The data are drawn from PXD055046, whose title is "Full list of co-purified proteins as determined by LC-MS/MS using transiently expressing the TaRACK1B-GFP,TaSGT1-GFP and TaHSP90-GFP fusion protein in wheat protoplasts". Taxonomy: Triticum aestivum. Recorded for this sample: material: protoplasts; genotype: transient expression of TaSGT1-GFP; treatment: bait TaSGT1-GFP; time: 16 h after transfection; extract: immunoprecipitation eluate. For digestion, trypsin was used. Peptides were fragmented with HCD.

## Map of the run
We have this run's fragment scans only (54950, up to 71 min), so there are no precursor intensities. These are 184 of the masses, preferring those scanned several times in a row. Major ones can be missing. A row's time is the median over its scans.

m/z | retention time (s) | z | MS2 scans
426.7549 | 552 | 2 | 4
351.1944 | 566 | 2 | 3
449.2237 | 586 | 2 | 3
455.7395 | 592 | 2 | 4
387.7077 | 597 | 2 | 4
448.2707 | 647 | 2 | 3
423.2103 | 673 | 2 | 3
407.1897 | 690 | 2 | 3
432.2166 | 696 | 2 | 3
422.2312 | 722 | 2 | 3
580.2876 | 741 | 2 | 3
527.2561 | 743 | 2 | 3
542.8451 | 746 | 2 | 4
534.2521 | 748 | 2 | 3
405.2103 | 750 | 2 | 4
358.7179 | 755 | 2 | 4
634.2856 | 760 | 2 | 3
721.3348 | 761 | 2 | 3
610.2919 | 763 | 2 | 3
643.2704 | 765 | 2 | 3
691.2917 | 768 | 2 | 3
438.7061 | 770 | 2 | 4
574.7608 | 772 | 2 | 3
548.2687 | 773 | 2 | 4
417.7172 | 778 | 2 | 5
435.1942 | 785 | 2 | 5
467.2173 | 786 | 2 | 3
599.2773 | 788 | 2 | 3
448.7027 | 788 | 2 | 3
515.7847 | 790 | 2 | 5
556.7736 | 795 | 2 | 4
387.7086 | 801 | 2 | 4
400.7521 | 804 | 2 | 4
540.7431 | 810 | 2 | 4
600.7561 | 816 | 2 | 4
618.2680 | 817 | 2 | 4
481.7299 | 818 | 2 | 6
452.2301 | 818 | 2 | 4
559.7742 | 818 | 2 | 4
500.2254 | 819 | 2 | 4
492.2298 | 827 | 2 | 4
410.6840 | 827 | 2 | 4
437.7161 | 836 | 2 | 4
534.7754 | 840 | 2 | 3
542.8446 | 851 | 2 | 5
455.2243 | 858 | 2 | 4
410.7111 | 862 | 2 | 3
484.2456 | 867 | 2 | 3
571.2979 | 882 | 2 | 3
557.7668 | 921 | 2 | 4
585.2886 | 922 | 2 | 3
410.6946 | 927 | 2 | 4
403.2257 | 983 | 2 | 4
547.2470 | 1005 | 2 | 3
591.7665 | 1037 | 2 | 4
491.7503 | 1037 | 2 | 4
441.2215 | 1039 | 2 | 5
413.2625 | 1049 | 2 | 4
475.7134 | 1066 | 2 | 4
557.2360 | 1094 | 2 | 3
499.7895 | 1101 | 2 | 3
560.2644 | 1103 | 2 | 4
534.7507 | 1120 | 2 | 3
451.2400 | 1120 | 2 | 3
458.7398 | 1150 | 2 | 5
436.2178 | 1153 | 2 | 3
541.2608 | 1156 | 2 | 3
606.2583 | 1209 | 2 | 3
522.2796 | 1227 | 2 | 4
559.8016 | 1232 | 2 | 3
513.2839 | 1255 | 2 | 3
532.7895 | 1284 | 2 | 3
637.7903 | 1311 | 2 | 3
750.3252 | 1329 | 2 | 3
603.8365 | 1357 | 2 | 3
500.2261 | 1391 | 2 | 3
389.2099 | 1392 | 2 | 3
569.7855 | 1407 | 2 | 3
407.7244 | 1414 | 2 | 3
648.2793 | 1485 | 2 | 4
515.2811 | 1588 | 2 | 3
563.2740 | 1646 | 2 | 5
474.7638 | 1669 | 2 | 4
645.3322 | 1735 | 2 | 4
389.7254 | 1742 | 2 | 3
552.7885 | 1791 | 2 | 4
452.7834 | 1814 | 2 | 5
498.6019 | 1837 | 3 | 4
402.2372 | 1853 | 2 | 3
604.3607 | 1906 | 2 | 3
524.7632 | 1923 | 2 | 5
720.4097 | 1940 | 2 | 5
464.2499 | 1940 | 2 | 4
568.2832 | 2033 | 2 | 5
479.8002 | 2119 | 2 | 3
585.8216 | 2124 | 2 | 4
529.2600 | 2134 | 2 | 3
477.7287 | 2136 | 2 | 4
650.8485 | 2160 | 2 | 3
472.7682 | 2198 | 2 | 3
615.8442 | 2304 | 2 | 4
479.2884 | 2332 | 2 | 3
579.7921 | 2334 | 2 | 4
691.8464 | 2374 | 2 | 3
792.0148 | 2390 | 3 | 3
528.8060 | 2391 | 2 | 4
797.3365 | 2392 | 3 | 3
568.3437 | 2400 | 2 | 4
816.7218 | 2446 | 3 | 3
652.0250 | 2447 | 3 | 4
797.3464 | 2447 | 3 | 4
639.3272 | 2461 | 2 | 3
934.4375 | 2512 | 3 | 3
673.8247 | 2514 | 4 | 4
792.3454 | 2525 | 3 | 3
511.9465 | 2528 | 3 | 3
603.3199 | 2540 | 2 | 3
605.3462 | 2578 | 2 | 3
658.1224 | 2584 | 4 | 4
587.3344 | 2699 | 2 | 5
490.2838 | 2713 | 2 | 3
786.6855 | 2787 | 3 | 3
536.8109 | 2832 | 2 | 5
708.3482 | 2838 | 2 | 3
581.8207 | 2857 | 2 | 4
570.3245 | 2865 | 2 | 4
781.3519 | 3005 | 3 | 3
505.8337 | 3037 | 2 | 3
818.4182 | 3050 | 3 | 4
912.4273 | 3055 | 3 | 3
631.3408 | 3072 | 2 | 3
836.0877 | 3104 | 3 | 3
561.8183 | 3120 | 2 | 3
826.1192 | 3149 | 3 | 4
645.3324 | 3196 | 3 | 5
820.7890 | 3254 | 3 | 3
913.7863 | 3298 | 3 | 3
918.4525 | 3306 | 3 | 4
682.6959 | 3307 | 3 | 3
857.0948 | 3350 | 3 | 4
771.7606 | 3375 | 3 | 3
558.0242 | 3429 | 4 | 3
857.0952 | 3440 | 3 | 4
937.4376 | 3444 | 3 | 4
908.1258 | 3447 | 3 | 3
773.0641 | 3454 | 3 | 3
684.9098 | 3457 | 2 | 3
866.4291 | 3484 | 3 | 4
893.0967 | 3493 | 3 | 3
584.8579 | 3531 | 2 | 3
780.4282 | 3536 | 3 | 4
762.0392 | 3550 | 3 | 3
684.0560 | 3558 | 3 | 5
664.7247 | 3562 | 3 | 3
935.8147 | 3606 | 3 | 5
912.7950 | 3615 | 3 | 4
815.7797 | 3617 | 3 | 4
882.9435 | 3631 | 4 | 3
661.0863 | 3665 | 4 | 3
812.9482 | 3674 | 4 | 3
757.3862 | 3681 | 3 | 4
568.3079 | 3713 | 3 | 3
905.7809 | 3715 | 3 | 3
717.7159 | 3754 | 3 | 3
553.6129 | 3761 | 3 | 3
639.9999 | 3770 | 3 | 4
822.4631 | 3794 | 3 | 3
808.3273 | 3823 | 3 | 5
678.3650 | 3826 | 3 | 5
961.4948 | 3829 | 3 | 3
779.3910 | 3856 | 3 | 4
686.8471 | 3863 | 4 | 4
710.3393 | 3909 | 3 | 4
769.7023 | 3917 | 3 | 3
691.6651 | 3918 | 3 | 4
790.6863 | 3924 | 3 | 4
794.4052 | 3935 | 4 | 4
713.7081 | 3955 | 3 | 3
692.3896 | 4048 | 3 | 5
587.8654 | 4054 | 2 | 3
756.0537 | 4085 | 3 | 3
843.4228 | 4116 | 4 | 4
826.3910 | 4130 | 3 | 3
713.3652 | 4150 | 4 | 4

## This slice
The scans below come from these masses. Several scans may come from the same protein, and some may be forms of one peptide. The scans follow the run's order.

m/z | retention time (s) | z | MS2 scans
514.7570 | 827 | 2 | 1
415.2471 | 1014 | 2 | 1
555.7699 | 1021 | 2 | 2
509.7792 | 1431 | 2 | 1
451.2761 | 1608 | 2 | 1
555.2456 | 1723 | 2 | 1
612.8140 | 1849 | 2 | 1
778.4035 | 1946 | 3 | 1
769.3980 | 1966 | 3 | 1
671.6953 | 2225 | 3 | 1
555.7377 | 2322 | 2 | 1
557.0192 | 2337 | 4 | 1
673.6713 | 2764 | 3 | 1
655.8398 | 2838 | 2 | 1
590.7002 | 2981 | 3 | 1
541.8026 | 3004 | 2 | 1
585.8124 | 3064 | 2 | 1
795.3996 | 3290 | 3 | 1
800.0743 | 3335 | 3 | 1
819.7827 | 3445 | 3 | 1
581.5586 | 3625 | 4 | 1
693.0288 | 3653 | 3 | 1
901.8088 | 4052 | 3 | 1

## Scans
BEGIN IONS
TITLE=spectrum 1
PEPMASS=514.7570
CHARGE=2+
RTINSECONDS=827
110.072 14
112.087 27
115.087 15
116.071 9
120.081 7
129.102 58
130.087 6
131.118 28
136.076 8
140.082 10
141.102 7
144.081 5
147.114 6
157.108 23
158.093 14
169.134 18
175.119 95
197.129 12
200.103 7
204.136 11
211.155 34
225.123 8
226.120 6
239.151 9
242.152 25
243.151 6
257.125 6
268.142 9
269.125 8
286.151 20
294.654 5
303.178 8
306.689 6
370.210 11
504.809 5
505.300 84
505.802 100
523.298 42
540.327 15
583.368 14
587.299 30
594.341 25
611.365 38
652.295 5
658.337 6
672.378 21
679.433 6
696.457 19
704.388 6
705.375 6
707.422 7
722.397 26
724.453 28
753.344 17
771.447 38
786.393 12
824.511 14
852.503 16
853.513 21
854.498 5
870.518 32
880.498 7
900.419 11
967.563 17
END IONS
Fragment assignments: 147.114 y1, 204.136 y2, 652.295 y6, 753.344 y7, 900.419 y8, 129.102 y1-18, 130.087 y1-17, 120.081 Imm-F
Top hit: KFTSMTEGK
ID confidence: 90%
From: EF-hand domain-containing protein (CFC21_006417, A0A9R1DBX7)

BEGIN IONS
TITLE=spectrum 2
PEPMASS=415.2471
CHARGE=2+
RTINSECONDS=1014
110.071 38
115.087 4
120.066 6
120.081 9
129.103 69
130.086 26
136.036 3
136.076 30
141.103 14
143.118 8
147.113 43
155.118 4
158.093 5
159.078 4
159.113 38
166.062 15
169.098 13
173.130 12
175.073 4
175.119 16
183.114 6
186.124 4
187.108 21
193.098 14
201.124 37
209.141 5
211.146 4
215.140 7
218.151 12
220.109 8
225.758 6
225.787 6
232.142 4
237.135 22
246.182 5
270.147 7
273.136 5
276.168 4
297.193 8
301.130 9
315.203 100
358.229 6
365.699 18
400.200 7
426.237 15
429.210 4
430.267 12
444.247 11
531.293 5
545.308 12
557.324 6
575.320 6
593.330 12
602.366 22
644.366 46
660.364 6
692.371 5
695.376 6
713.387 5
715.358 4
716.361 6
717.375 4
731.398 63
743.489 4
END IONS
Fragment assignments: no ion series assigned
Top hit: unknown

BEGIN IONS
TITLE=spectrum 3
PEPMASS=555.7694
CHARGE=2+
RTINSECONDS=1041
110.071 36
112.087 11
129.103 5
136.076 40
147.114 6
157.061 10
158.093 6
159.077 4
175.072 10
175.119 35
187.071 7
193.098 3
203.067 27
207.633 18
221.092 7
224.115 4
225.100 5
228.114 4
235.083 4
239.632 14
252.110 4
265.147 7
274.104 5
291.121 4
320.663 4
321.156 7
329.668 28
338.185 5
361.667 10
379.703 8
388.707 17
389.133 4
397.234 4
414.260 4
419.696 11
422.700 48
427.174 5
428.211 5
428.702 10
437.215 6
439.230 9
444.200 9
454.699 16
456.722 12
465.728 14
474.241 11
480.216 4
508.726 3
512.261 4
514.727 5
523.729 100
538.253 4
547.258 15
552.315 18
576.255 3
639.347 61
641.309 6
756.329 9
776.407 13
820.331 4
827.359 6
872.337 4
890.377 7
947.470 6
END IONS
Fragment assignments: 175.119 y1, 338.185 y2, 439.230 y3, 552.315 y4, 639.347 y5, 776.407 y6, 388.707 y6^2, 947.470 y8, 474.241 y8^2, 221.092 b2, 158.093 y1-17, 321.156 y2-17, 379.703 y6-18^2, 437.215 y7-17^2, 465.728 y8-17^2, 756.329 b7-17, 193.098 a2, 547.258 parent-17^2, 224.115 NH-28 internal, 225.100 HS internal, 252.110 NH internal, 110.071 Imm-H, 112.087 Imm-R-17, 136.076 Imm-Y
Top hit: YGNHSLTYR
ID confidence: 99%
From: EF-hand domain-containing protein (CFC21_006417, A0A9R1DBX7)

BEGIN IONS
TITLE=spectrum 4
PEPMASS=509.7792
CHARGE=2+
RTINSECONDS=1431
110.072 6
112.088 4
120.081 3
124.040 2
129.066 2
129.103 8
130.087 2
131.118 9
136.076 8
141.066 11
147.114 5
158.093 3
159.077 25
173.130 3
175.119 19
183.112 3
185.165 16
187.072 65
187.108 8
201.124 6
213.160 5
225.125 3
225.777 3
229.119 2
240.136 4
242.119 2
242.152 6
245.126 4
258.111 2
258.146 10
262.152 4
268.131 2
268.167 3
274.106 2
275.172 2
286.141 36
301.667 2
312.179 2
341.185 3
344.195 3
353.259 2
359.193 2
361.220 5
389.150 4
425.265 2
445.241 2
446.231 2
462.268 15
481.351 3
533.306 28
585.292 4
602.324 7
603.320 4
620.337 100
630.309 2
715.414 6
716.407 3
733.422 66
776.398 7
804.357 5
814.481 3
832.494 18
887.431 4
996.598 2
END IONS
Fragment assignments: 175.119 y1, 262.152 y2, 361.220 y3, 462.268 y4, 533.306 y5, 620.337 y6, 733.422 y7, 832.494 y8, 187.072 b2, 286.141 b3, 158.093 y1-17, 245.126 y2-17, 344.195 y3-17, 445.241 y4-17, 602.324 y6-18, 301.667 y6-18^2, 715.414 y7-18, 814.481 y8-18, 268.131 b3-18, 159.077 a2, 258.146 a3, 173.130 LS-28 internal, 183.112 LS-18 internal, 185.165 VL-28 internal, 187.108 VS internal, 201.124 LS internal, 213.160 VL internal, 229.119 EV internal, 359.193 SATV internal, 112.088 Imm-R-17
Top hit: GEVLSATVSR
ID confidence: 99%
From: Small ribosomal subunit protein cS22 (CFC21_065505, A0A9R1H4G7)

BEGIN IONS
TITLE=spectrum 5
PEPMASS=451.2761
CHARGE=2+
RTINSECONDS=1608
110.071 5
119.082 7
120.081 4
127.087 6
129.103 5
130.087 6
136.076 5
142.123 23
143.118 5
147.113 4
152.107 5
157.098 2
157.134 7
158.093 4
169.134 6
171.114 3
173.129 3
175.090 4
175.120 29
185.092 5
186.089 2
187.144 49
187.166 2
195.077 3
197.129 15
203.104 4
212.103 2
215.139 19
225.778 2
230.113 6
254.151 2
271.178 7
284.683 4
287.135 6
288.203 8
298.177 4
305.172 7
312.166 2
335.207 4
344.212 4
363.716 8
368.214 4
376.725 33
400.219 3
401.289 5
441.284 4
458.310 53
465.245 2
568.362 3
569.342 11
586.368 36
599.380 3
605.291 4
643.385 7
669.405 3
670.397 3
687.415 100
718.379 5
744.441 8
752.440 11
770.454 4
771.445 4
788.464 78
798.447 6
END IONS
Fragment assignments: 175.120 y1, 288.203 y2, 401.289 y3, 458.310 y4, 586.368 y5, 687.415 y6, 344.212 y6^2, 788.464 y7, 215.139 b2, 158.093 y1-17, 271.178 y2-17, 441.284 y4-17, 569.342 y5-17, 669.405 y6-18, 335.207 y6-18^2, 770.454 y7-18, 197.129 b2-18, 298.177 b3-18, 187.144 a2, 143.118 GL-28 internal, 171.114 GL internal, 185.092 TT-18 internal, 186.089 QG internal, 203.104 TT internal, 212.103 TQ-18 internal, 230.113 TQ internal, 287.135 TQG internal, 400.219 TQGL internal
Top hit: ITTQGLIR
ID confidence: 99%
From: DNA/RNA-binding protein Alba-like domain-containing protein (CFC21_058768, A0A9R1KDW9)

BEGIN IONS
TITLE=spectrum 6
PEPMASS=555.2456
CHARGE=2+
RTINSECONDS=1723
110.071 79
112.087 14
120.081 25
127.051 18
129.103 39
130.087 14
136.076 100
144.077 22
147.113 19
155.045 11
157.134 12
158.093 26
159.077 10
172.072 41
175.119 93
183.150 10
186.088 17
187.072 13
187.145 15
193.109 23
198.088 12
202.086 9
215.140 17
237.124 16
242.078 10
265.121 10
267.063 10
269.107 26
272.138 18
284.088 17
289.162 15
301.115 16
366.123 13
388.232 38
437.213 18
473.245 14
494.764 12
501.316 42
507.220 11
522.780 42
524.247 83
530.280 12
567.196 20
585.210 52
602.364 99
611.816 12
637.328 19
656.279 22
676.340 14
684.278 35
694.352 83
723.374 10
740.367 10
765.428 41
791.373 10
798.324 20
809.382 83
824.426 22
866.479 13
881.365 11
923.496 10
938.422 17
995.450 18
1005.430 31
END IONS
Fragment assignments: 175.119 y1, 437.213 y3, 524.247 y4, 637.328 y5, 694.352 y6, 809.382 y7, 938.422 y8, 995.450 y9, 172.072 b2, 301.115 b3, 158.093 y1-17, 272.138 y2-18, 507.220 y4-17, 676.340 y6-18, 791.373 y7-18, 155.045 b2-17, 284.088 b3-17, 144.077 a2, 112.087 Imm-R-17, 120.081 Imm-F
Top hit: NGEDGLSFDR
ID confidence: 99%
From: Glycosyltransferase (CFC21_067009, A0A9R1KN70)

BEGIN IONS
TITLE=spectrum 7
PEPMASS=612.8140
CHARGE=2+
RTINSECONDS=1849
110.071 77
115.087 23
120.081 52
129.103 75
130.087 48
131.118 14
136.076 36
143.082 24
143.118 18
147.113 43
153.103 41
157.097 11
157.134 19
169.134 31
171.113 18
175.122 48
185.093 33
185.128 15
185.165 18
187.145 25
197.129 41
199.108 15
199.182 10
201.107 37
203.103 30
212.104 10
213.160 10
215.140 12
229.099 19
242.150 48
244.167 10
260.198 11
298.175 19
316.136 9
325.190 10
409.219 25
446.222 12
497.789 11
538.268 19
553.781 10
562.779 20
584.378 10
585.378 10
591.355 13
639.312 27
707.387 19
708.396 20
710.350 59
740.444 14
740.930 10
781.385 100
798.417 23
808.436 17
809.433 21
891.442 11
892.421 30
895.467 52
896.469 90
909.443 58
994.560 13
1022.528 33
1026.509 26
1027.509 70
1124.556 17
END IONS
Fragment assignments: 175.122 y1, 409.219 y3, 538.268 y4, 639.312 y5, 710.350 y6, 781.385 y7, 909.443 y8, 1022.528 y9, 203.103 b2, 891.442 y8-18, 892.421 y8-17, 446.222 y8-18^2, 553.781 y10-17^2, 185.093 b2-18, 298.175 b3-18, 120.081 Imm-F
Top hit: TTLQAATESFR
ID confidence: 99%
From: Pentacotripeptide-repeat region of PRORP domain-containing protein (CFC21_083023, A0A9R1I7T3)

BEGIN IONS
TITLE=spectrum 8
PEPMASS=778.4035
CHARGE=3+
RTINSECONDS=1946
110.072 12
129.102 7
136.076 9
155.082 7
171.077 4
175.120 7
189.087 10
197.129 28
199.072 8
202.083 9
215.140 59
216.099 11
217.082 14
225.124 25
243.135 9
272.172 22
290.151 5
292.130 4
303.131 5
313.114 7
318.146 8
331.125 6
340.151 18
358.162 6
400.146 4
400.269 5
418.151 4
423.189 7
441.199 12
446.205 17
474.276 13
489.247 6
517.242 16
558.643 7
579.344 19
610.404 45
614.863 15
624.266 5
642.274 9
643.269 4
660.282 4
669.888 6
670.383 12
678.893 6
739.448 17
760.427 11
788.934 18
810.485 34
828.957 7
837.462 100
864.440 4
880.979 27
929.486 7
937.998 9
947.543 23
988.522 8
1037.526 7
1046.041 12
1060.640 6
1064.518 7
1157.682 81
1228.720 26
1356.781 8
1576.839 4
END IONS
Fragment assignments: 175.120 y1, 272.172 y2, 400.269 y3, 610.404 y5, 739.448 y6, 810.485 y7, 947.543 y8, 474.276 y8^2, 1157.682 y10, 579.344 y10^2, 1228.720 y11, 614.863 y11^2, 1356.781 y12, 678.893 y12^2, 760.427 y13^2, 788.934 y14^2, 837.462 y15^2, 880.979 y16^2, 937.998 y17^2, 988.522 y18^2, 1046.041 y19^2, 243.135 b2, 358.162 b3, 660.282 b6, 669.888 y12-18^2, 670.383 y12-17^2, 929.486 y17-17^2, 1037.526 y19-17^2, 225.124 b2-18, 340.151 b3-18, 441.199 b4-18, 642.274 b6-18, 215.140 a2, 155.082 PG internal, 189.087 DT-28 internal, 199.072 DT-18 internal, 202.083 NS internal, 216.099 TN internal, 217.082 DT internal, 292.130 YQ internal, 303.131 TNS internal, 313.114 DTN-18 internal, 318.146 PGY internal, 331.125 DTN internal, 446.205 PGYQ internal, 517.242 PGYQA internal, 110.072 Imm-H, 136.076 Imm-Y
Top hit: ELDTNSPGYQAPLHAEPLKPR
ID confidence: 99%
From: a variant or close relative of DNA/RNA-binding protein Alba-like domain-containing protein (CFC21_058768, A0A9R1KDW9)

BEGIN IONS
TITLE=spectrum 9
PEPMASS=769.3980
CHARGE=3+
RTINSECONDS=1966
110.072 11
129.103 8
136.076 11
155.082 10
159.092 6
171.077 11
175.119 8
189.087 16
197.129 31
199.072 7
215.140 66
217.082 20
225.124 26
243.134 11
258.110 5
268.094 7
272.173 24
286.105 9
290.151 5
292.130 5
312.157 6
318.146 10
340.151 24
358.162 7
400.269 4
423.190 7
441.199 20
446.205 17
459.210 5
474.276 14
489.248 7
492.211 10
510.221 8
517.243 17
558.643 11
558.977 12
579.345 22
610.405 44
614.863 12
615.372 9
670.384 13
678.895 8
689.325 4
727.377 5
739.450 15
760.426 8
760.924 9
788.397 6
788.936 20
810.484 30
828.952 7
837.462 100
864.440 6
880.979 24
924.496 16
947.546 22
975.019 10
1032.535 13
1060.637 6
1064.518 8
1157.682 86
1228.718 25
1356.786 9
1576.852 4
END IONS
Fragment assignments: 175.119 y1, 272.173 y2, 400.269 y3, 610.405 y5, 739.450 y6, 810.484 y7, 947.546 y8, 474.276 y8^2, 1060.637 y9, 1157.682 y10, 579.345 y10^2, 1228.718 y11, 614.863 y11^2, 1356.786 y12, 678.895 y12^2, 760.426 y13^2, 1576.852 y14, 788.936 y14^2, 837.462 y15^2, 880.979 y16^2, 924.496 y17^2, 975.019 y18^2, 1032.535 y19^2, 243.134 b2, 358.162 b3, 459.210 b4, 670.384 y12-17^2, 828.952 y15-17^2, 225.124 b2-18, 340.151 b3-18, 441.199 b4-18, 215.140 a2, 155.082 PG internal, 171.077 TS-18 internal, 189.087 TS internal, 199.072 DT-18 internal, 217.082 DT internal, 292.130 YQ internal, 318.146 PGY internal, 446.205 PGYQ internal, 517.243 PGYQA internal, 110.072 Imm-H, 136.076 Imm-Y, 760.924 y13^2 iso1
Top hit: ELDTSSPGYQAPLHAEPLKPR
ID confidence: 99%
From: DNA/RNA-binding protein Alba-like domain-containing protein (CFC21_058768, A0A9R1KDW9)

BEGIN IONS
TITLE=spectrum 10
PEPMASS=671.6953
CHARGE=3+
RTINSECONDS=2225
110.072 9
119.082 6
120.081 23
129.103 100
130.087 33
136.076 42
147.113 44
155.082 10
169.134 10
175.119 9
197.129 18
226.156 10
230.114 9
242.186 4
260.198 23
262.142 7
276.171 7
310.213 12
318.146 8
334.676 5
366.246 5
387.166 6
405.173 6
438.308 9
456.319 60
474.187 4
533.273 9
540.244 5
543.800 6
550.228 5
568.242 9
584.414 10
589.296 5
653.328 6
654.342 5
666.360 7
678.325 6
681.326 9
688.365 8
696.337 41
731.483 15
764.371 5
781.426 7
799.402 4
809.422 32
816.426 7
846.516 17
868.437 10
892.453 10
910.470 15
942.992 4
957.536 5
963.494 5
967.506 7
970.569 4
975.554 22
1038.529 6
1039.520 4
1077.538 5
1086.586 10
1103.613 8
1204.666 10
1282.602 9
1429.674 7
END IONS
Fragment assignments: 147.113 y1, 260.198 y2, 456.319 y4, 584.414 y5, 731.483 y6, 366.246 y6^2, 846.516 y7, 975.554 y8, 1103.613 y9, 1204.666 y10, 942.992 y16^2, 226.156 b2, 533.273 b5, 696.337 b6, 809.422 b7, 910.470 b8, 1038.529 b9, 1282.602 b11, 1429.674 b12, 129.103 y1-18, 130.087 y1-17, 242.186 y2-18, 438.308 y4-18, 957.536 y8-18, 1086.586 y9-17, 543.800 y9-17^2, 678.325 b6-18, 892.453 b8-18, 868.437 b15-18^2, 781.426 a7, 155.082 PG internal, 169.134 PV-28 internal, 197.129 PV internal, 230.114 TQ internal, 276.171 FK internal, 310.213 PVL internal, 318.146 PGY internal, 474.187 TQED internal, 568.242 PGYSY internal, 681.326 PGYSYL internal, 120.081 Imm-F, 136.076 Imm-Y
Top hit: KPGYSYLTQEDFKPVLK
ID confidence: 99%
From: EF-hand domain-containing protein (CFC21_006417, A0A9R1DBX7)

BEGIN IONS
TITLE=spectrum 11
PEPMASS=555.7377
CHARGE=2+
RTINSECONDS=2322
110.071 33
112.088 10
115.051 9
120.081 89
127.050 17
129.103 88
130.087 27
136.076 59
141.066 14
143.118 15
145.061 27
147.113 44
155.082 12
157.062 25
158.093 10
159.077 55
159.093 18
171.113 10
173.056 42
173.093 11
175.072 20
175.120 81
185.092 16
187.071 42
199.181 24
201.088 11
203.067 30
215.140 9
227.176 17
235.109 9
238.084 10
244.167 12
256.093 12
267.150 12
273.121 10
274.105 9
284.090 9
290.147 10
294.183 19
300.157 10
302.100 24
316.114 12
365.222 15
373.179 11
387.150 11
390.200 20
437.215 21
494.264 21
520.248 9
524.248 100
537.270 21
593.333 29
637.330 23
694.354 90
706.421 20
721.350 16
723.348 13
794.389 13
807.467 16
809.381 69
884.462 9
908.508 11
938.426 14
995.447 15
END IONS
Against scan 6, this peptide measures about 0.98 Da heavier. Recurring here: scan 6's y1, y3, y4, y5, y6, y7, y8 and y9. Moved by the same mass: scan 6's b2 to 173.056, b3 to 302.100.
Fragment assignments: 175.120 y1, 290.147 y2, 437.215 y3, 524.248 y4, 637.330 y5, 694.354 y6, 809.381 y7, 938.426 y8, 995.447 y9, 173.056 b2, 302.100 b3, 158.093 y1-17, 273.121 y2-17, 284.090 b3-18, 145.061 a2, 274.105 a3, 143.118 GL-28 internal, 159.077 GE-28 internal, 171.113 GL internal, 187.071 GE internal, 235.109 SF internal, 112.088 Imm-R-17, 120.081 Imm-F
Top hit: N[Deamidated]GEDGLSFDR
ID confidence: 98%
From: Glycosyltransferase (CFC21_067009, A0A9R1KN70)

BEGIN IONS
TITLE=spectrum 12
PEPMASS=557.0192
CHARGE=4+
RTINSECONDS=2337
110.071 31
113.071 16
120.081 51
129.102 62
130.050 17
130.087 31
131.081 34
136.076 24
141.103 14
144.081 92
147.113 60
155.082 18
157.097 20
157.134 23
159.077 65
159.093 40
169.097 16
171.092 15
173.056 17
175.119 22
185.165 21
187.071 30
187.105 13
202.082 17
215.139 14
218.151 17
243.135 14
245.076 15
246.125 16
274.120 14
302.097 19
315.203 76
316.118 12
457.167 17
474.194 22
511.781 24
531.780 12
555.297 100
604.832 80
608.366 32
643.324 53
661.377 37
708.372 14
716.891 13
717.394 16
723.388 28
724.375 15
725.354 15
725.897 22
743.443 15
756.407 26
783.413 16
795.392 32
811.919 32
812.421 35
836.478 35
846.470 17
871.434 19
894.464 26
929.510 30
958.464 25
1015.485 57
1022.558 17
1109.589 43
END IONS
Fragment assignments: 147.113 y1, 218.151 y2, 315.203 y3, 608.366 y5, 723.388 y6, 836.478 y7, 1022.558 y8, 511.781 y8^2, 1109.589 y9, 555.297 y9^2, 604.832 y10^2, 661.377 y11^2, 725.897 y12^2, 783.413 y13^2, 811.919 y14^2, 159.077 b2, 474.194 b5, 129.102 y1-18, 130.087 y1-17, 716.891 y12-18^2, 457.167 b5-17, 131.081 a2, 141.103 PA-28 internal, 169.097 PA internal, 173.056 GD internal, 187.071 EG internal, 202.082 SN internal, 215.139 EL-28 internal, 243.135 EL internal, 245.076 DE internal, 246.125 SW-28 internal, 274.120 SW internal, 302.097 EGD internal, 110.071 Imm-H, 159.093 Imm-W, 717.394 y12-18^2 iso1, 812.421 y14^2 iso1
Top hit: ASSNNEGDELVSWLDRHPAK
ID confidence: 99%
From: Glycosyltransferase (CFC21_067009, A0A9R1KN70)
Further peaks fit a co-eluting peptide: VGSDLSAFYR (2+, m/z 557.78): 157.097 b2, 175.119 y1, 643.324 y5, 756.407 y6, 871.434 y7, 958.464 y8, 1015.485 y9

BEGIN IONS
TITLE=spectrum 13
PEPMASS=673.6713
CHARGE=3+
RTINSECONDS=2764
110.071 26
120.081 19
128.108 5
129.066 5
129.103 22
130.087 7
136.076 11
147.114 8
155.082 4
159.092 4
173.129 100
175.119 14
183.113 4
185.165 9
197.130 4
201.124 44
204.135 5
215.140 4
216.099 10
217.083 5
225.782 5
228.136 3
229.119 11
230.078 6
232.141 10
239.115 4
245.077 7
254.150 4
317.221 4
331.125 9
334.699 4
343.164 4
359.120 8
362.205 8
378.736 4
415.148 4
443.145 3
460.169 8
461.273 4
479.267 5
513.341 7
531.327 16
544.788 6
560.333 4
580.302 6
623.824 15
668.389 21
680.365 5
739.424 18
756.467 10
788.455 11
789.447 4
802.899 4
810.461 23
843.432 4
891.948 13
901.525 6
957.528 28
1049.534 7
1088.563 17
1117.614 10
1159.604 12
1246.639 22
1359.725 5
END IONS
Fragment assignments: 175.119 y1, 531.327 y5, 668.389 y6, 334.699 y6^2, 739.424 y7, 810.461 y8, 957.528 y9, 479.267 y9^2, 1088.563 y10, 544.788 y10^2, 1159.604 y11, 580.302 y11^2, 1246.639 y12, 623.824 y12^2, 1359.725 y13, 680.365 y13^2, 201.124 b2, 183.113 b2-18, 173.129 a2, 216.099 TN internal, 217.083 DE-28 internal, 230.078 ND internal, 245.077 DE internal, 331.125 TND internal, 359.120 NDE internal, 460.169 TNDE internal, 110.071 Imm-H, 120.081 Imm-F
Top hit: TVTNDELSAMFAAHGTVVR
ID confidence: 99%
From: Small ribosomal subunit protein cS22 (CFC21_065505, A0A9R1H4G7)

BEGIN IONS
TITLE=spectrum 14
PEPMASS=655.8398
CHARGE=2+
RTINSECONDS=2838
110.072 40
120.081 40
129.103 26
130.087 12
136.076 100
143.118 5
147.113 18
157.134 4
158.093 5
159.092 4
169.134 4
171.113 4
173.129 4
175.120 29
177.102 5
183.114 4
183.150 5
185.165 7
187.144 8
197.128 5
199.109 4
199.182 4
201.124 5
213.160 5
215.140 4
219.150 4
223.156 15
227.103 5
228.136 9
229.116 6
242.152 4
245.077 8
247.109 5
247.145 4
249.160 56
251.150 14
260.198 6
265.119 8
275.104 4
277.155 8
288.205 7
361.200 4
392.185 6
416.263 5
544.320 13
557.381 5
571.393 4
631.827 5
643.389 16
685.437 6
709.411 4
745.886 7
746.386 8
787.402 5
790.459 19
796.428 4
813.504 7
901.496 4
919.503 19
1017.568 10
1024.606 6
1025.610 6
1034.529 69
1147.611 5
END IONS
Fragment assignments: 175.120 y1, 288.205 y2, 416.263 y3, 544.320 y4, 643.389 y5, 790.459 y6, 919.503 y7, 1034.529 y8, 1147.611 y9, 277.155 b2, 392.185 b3, 158.093 y1-17, 901.496 y7-18, 249.160 a2, 219.150 FV-28 internal, 228.136 VQ internal, 242.152 QL internal, 245.077 DE internal, 247.145 FV internal, 120.081 Imm-F, 136.076 Imm-Y
Top hit: YIDEFVQQLR
ID confidence: 99%
From: Glycosyltransferase (CFC21_067009, A0A9R1KN70)

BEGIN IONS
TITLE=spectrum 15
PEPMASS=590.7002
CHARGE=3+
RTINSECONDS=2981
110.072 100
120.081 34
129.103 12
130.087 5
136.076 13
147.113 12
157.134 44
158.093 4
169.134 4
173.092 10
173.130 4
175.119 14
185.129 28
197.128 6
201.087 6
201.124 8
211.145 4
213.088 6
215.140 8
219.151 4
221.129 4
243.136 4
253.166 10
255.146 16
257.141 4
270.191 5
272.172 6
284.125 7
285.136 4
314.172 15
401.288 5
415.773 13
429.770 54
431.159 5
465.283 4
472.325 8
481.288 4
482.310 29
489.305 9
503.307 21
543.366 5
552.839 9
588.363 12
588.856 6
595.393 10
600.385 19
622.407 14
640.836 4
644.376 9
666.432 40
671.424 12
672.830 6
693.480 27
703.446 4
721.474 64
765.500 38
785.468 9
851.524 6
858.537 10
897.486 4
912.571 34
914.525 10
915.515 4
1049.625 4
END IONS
Fragment assignments: 175.119 y1, 272.172 y2, 482.310 y4, 595.393 y5, 666.432 y6, 765.500 y7, 912.571 y8, 1049.625 y9, 270.191 b2, 622.407 b6, 721.474 b7, 858.537 b8, 429.770 b8^2, 503.307 b9^2, 552.839 b10^2, 588.363 b11^2, 158.093 y1-17, 255.146 y2-17, 465.283 y4-17, 644.376 y12-17^2, 253.166 b2-17, 693.480 a7, 157.134 AL-28 internal, 169.134 PV-28 internal, 185.129 AL internal, 197.128 PV internal, 211.145 LP internal, 257.141 HF-28 internal, 285.136 HF internal, 110.072 Imm-H, 120.081 Imm-F
Top hit: LRPVVGVHFVALPLPR
ID confidence: 99%
From: Glycosyltransferase (CFC21_067009, A0A9R1KN70)

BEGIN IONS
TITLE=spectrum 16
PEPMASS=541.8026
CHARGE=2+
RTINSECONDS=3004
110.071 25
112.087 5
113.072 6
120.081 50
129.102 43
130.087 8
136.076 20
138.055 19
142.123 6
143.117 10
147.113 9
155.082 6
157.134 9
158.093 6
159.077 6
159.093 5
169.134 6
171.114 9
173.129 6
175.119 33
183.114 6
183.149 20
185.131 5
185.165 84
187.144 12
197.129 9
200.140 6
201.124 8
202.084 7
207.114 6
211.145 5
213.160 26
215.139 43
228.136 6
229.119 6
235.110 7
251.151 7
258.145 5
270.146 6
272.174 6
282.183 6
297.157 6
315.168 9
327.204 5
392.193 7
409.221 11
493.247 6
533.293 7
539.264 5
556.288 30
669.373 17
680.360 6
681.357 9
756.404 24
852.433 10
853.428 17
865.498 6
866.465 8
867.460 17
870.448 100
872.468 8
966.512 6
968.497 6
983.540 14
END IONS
Fragment assignments: 175.119 y1, 409.221 y3, 556.288 y4, 669.373 y5, 756.404 y6, 870.448 y7, 983.540 y8, 213.160 b2, 327.204 b3, 158.093 y1-17, 392.193 y3-17, 539.264 y4-17, 852.433 y7-18, 853.428 y7-17, 966.512 y8-17, 185.165 a2, 533.293 parent-17^2, 173.129 SL-28 internal, 183.114 SL-18 internal, 200.140 IN-28 internal, 201.124 SL internal, 202.084 NS internal, 207.114 FS-28 internal, 228.136 IN internal, 235.110 FS internal, 297.157 INS-18 internal, 315.168 INS internal, 112.087 Imm-R-17, 120.081 Imm-F
Top hit: VINSLFSFR
ID confidence: 99%
From: Uncharacterized protein (LOC123081509, A0A3B5Z5A3)

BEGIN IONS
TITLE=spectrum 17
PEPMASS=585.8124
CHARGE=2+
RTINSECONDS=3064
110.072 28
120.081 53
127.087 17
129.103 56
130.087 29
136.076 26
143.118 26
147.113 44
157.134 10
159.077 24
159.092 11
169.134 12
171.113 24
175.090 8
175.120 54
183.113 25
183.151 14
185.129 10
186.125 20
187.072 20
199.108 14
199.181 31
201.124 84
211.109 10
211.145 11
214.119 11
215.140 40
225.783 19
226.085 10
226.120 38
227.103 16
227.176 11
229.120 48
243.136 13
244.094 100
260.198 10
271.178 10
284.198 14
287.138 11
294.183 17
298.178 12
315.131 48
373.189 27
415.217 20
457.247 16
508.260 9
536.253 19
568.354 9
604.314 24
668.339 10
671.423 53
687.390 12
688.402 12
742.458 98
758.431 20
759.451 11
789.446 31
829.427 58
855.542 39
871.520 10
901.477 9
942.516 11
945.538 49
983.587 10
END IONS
Fragment assignments: 147.113 y1, 294.183 y2, 457.247 y3, 604.314 y4, 829.427 y6, 415.217 y6^2, 942.516 y7, 229.120 b2, 129.103 y1-18, 130.087 y1-17, 211.109 b2-18, 201.124 a2, 373.189 PQF internal, 536.253 PQFY internal, 120.081 Imm-F, 136.076 Imm-Y
Top hit: EVIPQFYFK
ID confidence: 95%
From: EF-hand domain-containing protein (CFC21_006417, A0A9R1DBX7)
Further peaks fit a co-eluting peptide: LLGVTSLDVVR (2+, m/z 586.35): 175.120 y1, 227.176 b2, 284.198 b3, 688.402 y6, 789.446 y7, 945.538 y9

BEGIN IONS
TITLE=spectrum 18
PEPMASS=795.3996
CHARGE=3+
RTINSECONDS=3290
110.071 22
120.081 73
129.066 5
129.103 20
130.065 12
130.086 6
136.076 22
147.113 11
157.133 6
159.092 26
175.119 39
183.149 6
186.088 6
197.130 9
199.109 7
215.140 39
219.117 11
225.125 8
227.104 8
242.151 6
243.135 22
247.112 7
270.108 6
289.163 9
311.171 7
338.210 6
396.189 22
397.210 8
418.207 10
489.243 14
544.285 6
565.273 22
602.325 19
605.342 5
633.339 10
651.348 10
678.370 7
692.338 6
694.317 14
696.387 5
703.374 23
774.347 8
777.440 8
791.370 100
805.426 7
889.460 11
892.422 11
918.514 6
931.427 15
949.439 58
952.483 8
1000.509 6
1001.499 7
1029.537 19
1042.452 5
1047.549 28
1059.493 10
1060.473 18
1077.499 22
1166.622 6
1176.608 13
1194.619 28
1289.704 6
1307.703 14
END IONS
Fragment assignments: 175.119 y1, 418.207 y3, 565.273 y4, 694.317 y5, 791.370 y6, 396.189 y6^2, 892.422 y7, 949.439 y8, 1077.499 y9, 243.135 b2, 651.348 b6, 805.426 b8, 918.514 b9, 1047.549 b10, 1194.619 b11, 1307.703 b12, 774.347 y6-17, 931.427 y8-18, 1059.493 y9-18, 1060.473 y9-17, 225.125 b2-18, 338.210 b3-18, 633.339 b6-18, 1029.537 b10-18, 1176.608 b11-18, 215.140 a2, 1166.622 a11, 186.088 QG internal, 199.109 TP internal, 227.104 PE internal, 242.151 LQ internal, 397.210 PGLE internal, 110.071 Imm-H, 120.081 Imm-F
Top hit: ELLASHPGLEFLQGTPEFQDR
ID confidence: 99%
From: a variant or close relative of EF-hand domain-containing protein (CFC21_006417, A0A9R1DBX7)

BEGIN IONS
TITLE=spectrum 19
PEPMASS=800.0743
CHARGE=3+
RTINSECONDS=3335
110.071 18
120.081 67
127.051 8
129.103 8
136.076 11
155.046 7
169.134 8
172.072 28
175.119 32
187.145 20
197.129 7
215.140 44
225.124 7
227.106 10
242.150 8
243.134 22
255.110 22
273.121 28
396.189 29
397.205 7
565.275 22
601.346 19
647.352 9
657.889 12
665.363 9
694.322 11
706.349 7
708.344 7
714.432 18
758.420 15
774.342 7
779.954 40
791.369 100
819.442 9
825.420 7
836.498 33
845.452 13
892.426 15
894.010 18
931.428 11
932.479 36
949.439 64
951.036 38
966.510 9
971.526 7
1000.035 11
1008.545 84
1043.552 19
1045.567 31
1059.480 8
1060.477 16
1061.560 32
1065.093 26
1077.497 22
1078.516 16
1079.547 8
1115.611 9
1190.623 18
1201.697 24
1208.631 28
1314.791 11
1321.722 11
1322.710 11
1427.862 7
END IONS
Fragment assignments: 175.119 y1, 565.275 y4, 694.322 y5, 791.369 y6, 396.189 y6^2, 892.426 y7, 949.439 y8, 1077.497 y9, 243.134 b2, 665.363 b6, 819.442 b8, 1061.560 b10, 1208.631 b11, 1321.722 b12, 273.121 y2-17, 774.342 y6-17, 931.428 y8-18, 1059.480 y9-18, 1060.477 y9-17, 225.124 b2-18, 647.352 b6-18, 1043.552 b10-18, 1190.623 b11-18, 215.140 a2, 242.150 LQ internal, 110.071 Imm-H, 120.081 Imm-F
Top hit: ELLATHPGLEFLQGTPEFQDR
ID confidence: 99%
From: EF-hand domain-containing protein (CFC21_006417, A0A9R1DBX7)

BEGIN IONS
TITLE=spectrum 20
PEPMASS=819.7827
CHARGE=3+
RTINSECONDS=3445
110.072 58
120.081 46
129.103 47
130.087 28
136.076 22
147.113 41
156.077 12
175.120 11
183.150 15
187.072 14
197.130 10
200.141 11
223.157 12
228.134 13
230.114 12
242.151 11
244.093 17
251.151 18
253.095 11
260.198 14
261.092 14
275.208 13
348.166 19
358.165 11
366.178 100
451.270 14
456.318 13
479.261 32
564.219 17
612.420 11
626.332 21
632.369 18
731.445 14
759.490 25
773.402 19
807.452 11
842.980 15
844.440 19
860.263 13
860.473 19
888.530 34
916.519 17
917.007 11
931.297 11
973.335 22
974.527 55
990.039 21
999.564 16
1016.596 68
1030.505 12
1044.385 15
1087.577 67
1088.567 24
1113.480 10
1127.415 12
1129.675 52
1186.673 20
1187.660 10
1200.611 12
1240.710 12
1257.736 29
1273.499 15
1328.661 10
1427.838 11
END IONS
Fragment assignments: 147.113 y1, 260.198 y2, 456.318 y4, 612.420 y5, 759.490 y6, 888.530 y7, 1016.596 y8, 1129.675 y9, 1257.736 y10, 1427.838 y12, 807.452 y14^2, 842.980 y15^2, 916.519 y16^2, 990.039 y17^2, 366.178 b3, 479.261 b4, 626.332 b5, 773.402 b6, 844.440 b7, 1030.505 b9, 1200.611 b11, 1328.661 b12, 129.103 y1-18, 130.087 y1-17, 999.564 y8-17, 1240.710 y10-17, 348.166 b3-18, 451.270 a4, 187.072 GE internal, 197.130 PV internal, 223.157 HL-28 internal, 242.151 LQ internal, 244.093 GEG internal, 251.151 HL internal, 253.095 DH internal, 110.072 Imm-H, 120.081 Imm-F
Top hit: LDHLFFAGEGLQIQEFRPVIK
ID confidence: 99%
From: EF-hand domain-containing protein (CFC21_006417, A0A9R1DBX7)

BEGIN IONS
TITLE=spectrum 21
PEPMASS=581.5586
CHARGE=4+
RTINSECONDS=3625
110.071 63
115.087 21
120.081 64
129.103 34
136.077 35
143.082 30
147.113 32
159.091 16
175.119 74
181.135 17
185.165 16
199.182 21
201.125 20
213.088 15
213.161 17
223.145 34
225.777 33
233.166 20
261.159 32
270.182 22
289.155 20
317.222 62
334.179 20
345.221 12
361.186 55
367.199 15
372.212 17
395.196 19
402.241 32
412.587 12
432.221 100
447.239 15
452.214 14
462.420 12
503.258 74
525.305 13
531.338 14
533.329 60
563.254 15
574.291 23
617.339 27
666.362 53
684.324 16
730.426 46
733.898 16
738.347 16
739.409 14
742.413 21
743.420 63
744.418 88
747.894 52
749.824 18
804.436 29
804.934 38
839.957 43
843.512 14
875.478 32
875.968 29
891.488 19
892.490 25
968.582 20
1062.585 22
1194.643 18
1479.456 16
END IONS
Fragment assignments: 175.119 y1, 361.186 y3, 432.221 y4, 503.258 y5, 574.291 y6, 739.409 b6, 1194.643 b10, 666.362 b11^2, 747.894 b12^2, 804.436 b13^2, 839.957 b14^2, 875.478 b15^2, 110.071 Imm-H, 136.077 Imm-Y, 159.091 Imm-W, 804.934 b13^2 iso1
Top hit: KPDWLVLDNLHYLAAAAAADR
ID confidence: 99%
From: Glycosyltransferase (CFC21_067009, A0A9R1KN70)

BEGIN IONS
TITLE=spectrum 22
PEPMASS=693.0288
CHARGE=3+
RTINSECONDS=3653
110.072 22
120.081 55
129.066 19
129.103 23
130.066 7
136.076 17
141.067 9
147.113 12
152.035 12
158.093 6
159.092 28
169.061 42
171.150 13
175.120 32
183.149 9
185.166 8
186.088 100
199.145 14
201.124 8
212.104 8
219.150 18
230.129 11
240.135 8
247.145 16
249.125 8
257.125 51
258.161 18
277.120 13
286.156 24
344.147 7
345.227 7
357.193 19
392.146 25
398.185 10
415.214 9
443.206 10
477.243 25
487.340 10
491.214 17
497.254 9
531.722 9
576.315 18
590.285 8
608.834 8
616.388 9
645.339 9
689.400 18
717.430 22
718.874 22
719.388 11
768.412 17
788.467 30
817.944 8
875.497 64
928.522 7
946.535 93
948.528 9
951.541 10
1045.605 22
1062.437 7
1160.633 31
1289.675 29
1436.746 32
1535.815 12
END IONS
Fragment assignments: 175.120 y1, 487.340 y4, 717.430 y6, 788.467 y7, 875.497 y8, 946.535 y9, 1045.605 y10, 1160.633 y11, 1289.675 y12, 645.339 y12^2, 1436.746 y13, 718.874 y13^2, 1535.815 y14, 768.412 y14^2, 817.944 y15^2, 186.088 b2, 257.125 b3, 443.206 b4, 928.522 y9-18, 169.061 b2-17, 158.093 a2, 415.214 a4, 171.150 VV-28 internal, 199.145 VV internal, 219.150 VF-28 internal, 247.145 VF internal, 249.125 FE-28 internal, 258.161 WV-28 internal, 277.120 FE internal, 286.156 WV internal, 344.147 EDV internal, 357.193 AWV internal, 392.146 FED internal, 491.214 VFED internal, 120.081 Imm-F, 159.092 Imm-W
Top hit: GQAWVVFEDVASATEALKR
ID confidence: 99%
From: RRM domain-containing protein (LOC123180562, A0A3B5ZQE0)

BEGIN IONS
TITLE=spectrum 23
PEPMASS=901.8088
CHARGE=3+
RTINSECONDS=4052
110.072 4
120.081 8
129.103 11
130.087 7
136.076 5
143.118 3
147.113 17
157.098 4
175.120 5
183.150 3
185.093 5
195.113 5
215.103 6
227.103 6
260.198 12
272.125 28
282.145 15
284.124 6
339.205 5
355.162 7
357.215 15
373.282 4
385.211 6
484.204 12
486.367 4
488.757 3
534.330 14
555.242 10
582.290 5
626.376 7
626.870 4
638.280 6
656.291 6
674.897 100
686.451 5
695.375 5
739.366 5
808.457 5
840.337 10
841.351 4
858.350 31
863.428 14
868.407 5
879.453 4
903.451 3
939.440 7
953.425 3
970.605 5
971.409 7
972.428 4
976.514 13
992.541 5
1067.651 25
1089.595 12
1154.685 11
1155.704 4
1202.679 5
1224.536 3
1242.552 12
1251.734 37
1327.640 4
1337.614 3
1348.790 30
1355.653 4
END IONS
Fragment assignments: 147.113 y1, 260.198 y2, 373.282 y3, 486.367 y4, 686.451 y6, 970.605 y9, 1067.651 y10, 534.330 y10^2, 1154.685 y11, 1251.734 y12, 626.376 y12^2, 1348.790 y13, 674.897 y13^2, 215.103 b2, 272.125 b3, 385.211 b4, 739.366 b8, 868.407 b9, 939.440 b10, 1242.552 b13, 129.103 y1-18, 130.087 y1-17, 1224.536 b13-18, 357.215 a4, 157.098 PS-28 internal, 185.093 PS internal, 195.113 PP internal, 227.103 PE internal, 282.145 PPS internal, 284.124 PEG internal, 355.162 PEGA internal, 484.204 PEGAE internal, 555.242 PEGAEA internal, 582.290 PGNLAE internal
Top hit: VDGLPEGAEATSDLPPSPGNLAELLLK
ID confidence: 99%
From: Glycosyltransferase (CFC21_067009, A0A9R1KN70)

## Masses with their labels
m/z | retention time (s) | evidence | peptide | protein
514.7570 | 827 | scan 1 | KFTSMTEGK | EF-hand domain-containing protein (A0A9R1DBX7)
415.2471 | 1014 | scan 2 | unlabelled | -
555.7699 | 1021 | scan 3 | YGNHSLTYR | EF-hand domain-containing protein (A0A9R1DBX7)
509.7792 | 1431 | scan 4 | GEVLSATVSR | Small ribosomal subunit protein cS22 (A0A9R1H4G7)
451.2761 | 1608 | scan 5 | ITTQGLIR | DNA/RNA-binding protein Alba-like domain-containing protein (A0A9R1KDW9)
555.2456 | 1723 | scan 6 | NGEDGLSFDR | Glycosyltransferase (A0A9R1KN70)
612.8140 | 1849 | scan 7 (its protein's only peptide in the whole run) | TTLQAATESFR | Pentacotripeptide-repeat region of PRORP domain-containing protein (A0A9R1I7T3) (rests on one peptide)
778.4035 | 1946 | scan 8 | ELDTNSPGYQAPLHAEPLKPR | a variant or close relative of DNA/RNA-binding protein Alba-like domain-containing protein (A0A9R1KDW9)
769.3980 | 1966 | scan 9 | ELDTSSPGYQAPLHAEPLKPR | DNA/RNA-binding protein Alba-like domain-containing protein (A0A9R1KDW9)
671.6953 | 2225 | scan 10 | KPGYSYLTQEDFKPVLK | EF-hand domain-containing protein (A0A9R1DBX7)
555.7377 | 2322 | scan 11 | N[Deamidated]GEDGLSFDR | Glycosyltransferase (A0A9R1KN70)
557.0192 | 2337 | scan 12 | ASSNNEGDELVSWLDRHPAK | Glycosyltransferase (A0A9R1KN70)
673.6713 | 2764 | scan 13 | TVTNDELSAMFAAHGTVVR | Small ribosomal subunit protein cS22 (A0A9R1H4G7)
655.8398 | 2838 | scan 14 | YIDEFVQQLR | Glycosyltransferase (A0A9R1KN70)
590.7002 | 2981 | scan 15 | LRPVVGVHFVALPLPR | Glycosyltransferase (A0A9R1KN70)
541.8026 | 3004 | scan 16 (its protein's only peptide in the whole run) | VINSLFSFR | Uncharacterized protein (A0A3B5Z5A3) (rests on one peptide)
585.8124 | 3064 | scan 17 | EVIPQFYFK | EF-hand domain-containing protein (A0A9R1DBX7)
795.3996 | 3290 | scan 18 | ELLASHPGLEFLQGTPEFQDR | a variant or close relative of EF-hand domain-containing protein (A0A9R1DBX7)
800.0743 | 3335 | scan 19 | ELLATHPGLEFLQGTPEFQDR | EF-hand domain-containing protein (A0A9R1DBX7)
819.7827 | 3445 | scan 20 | LDHLFFAGEGLQIQEFRPVIK | EF-hand domain-containing protein (A0A9R1DBX7)
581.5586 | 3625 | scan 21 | KPDWLVLDNLHYLAAAAAADR | Glycosyltransferase (A0A9R1KN70)
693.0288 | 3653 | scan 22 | GQAWVVFEDVASATEALKR | RRM domain-containing protein (A0A3B5ZQE0)
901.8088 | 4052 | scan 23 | VDGLPEGAEATSDLPPSPGNLAELLLK | Glycosyltransferase (A0A9R1KN70)

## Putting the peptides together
- Scans 1, 3, 10, 17, 18, 19 and 20: 7 peptides of EF-hand domain-containing protein (CFC21_006417, A0A9R1DBX7) or of its close relatives.
- Scans 4 and 13: 2 peptides of Small ribosomal subunit protein cS22 (CFC21_065505, A0A9R1H4G7). These scans cover residues 79-97 and 192-201 of its 244 residues.
- Scans 5, 8 and 9: 3 peptides of DNA/RNA-binding protein Alba-like domain-containing protein (CFC21_058768, A0A9R1KDW9) or of its close relatives.
- Scans 6, 11, 12, 14, 15, 21 and 23: 6 peptides of Glycosyltransferase (CFC21_067009, A0A9R1KN70). These scans cover residues 56-98, 116-136, 222-241, 366-375 and 415-424 of its 429 residues.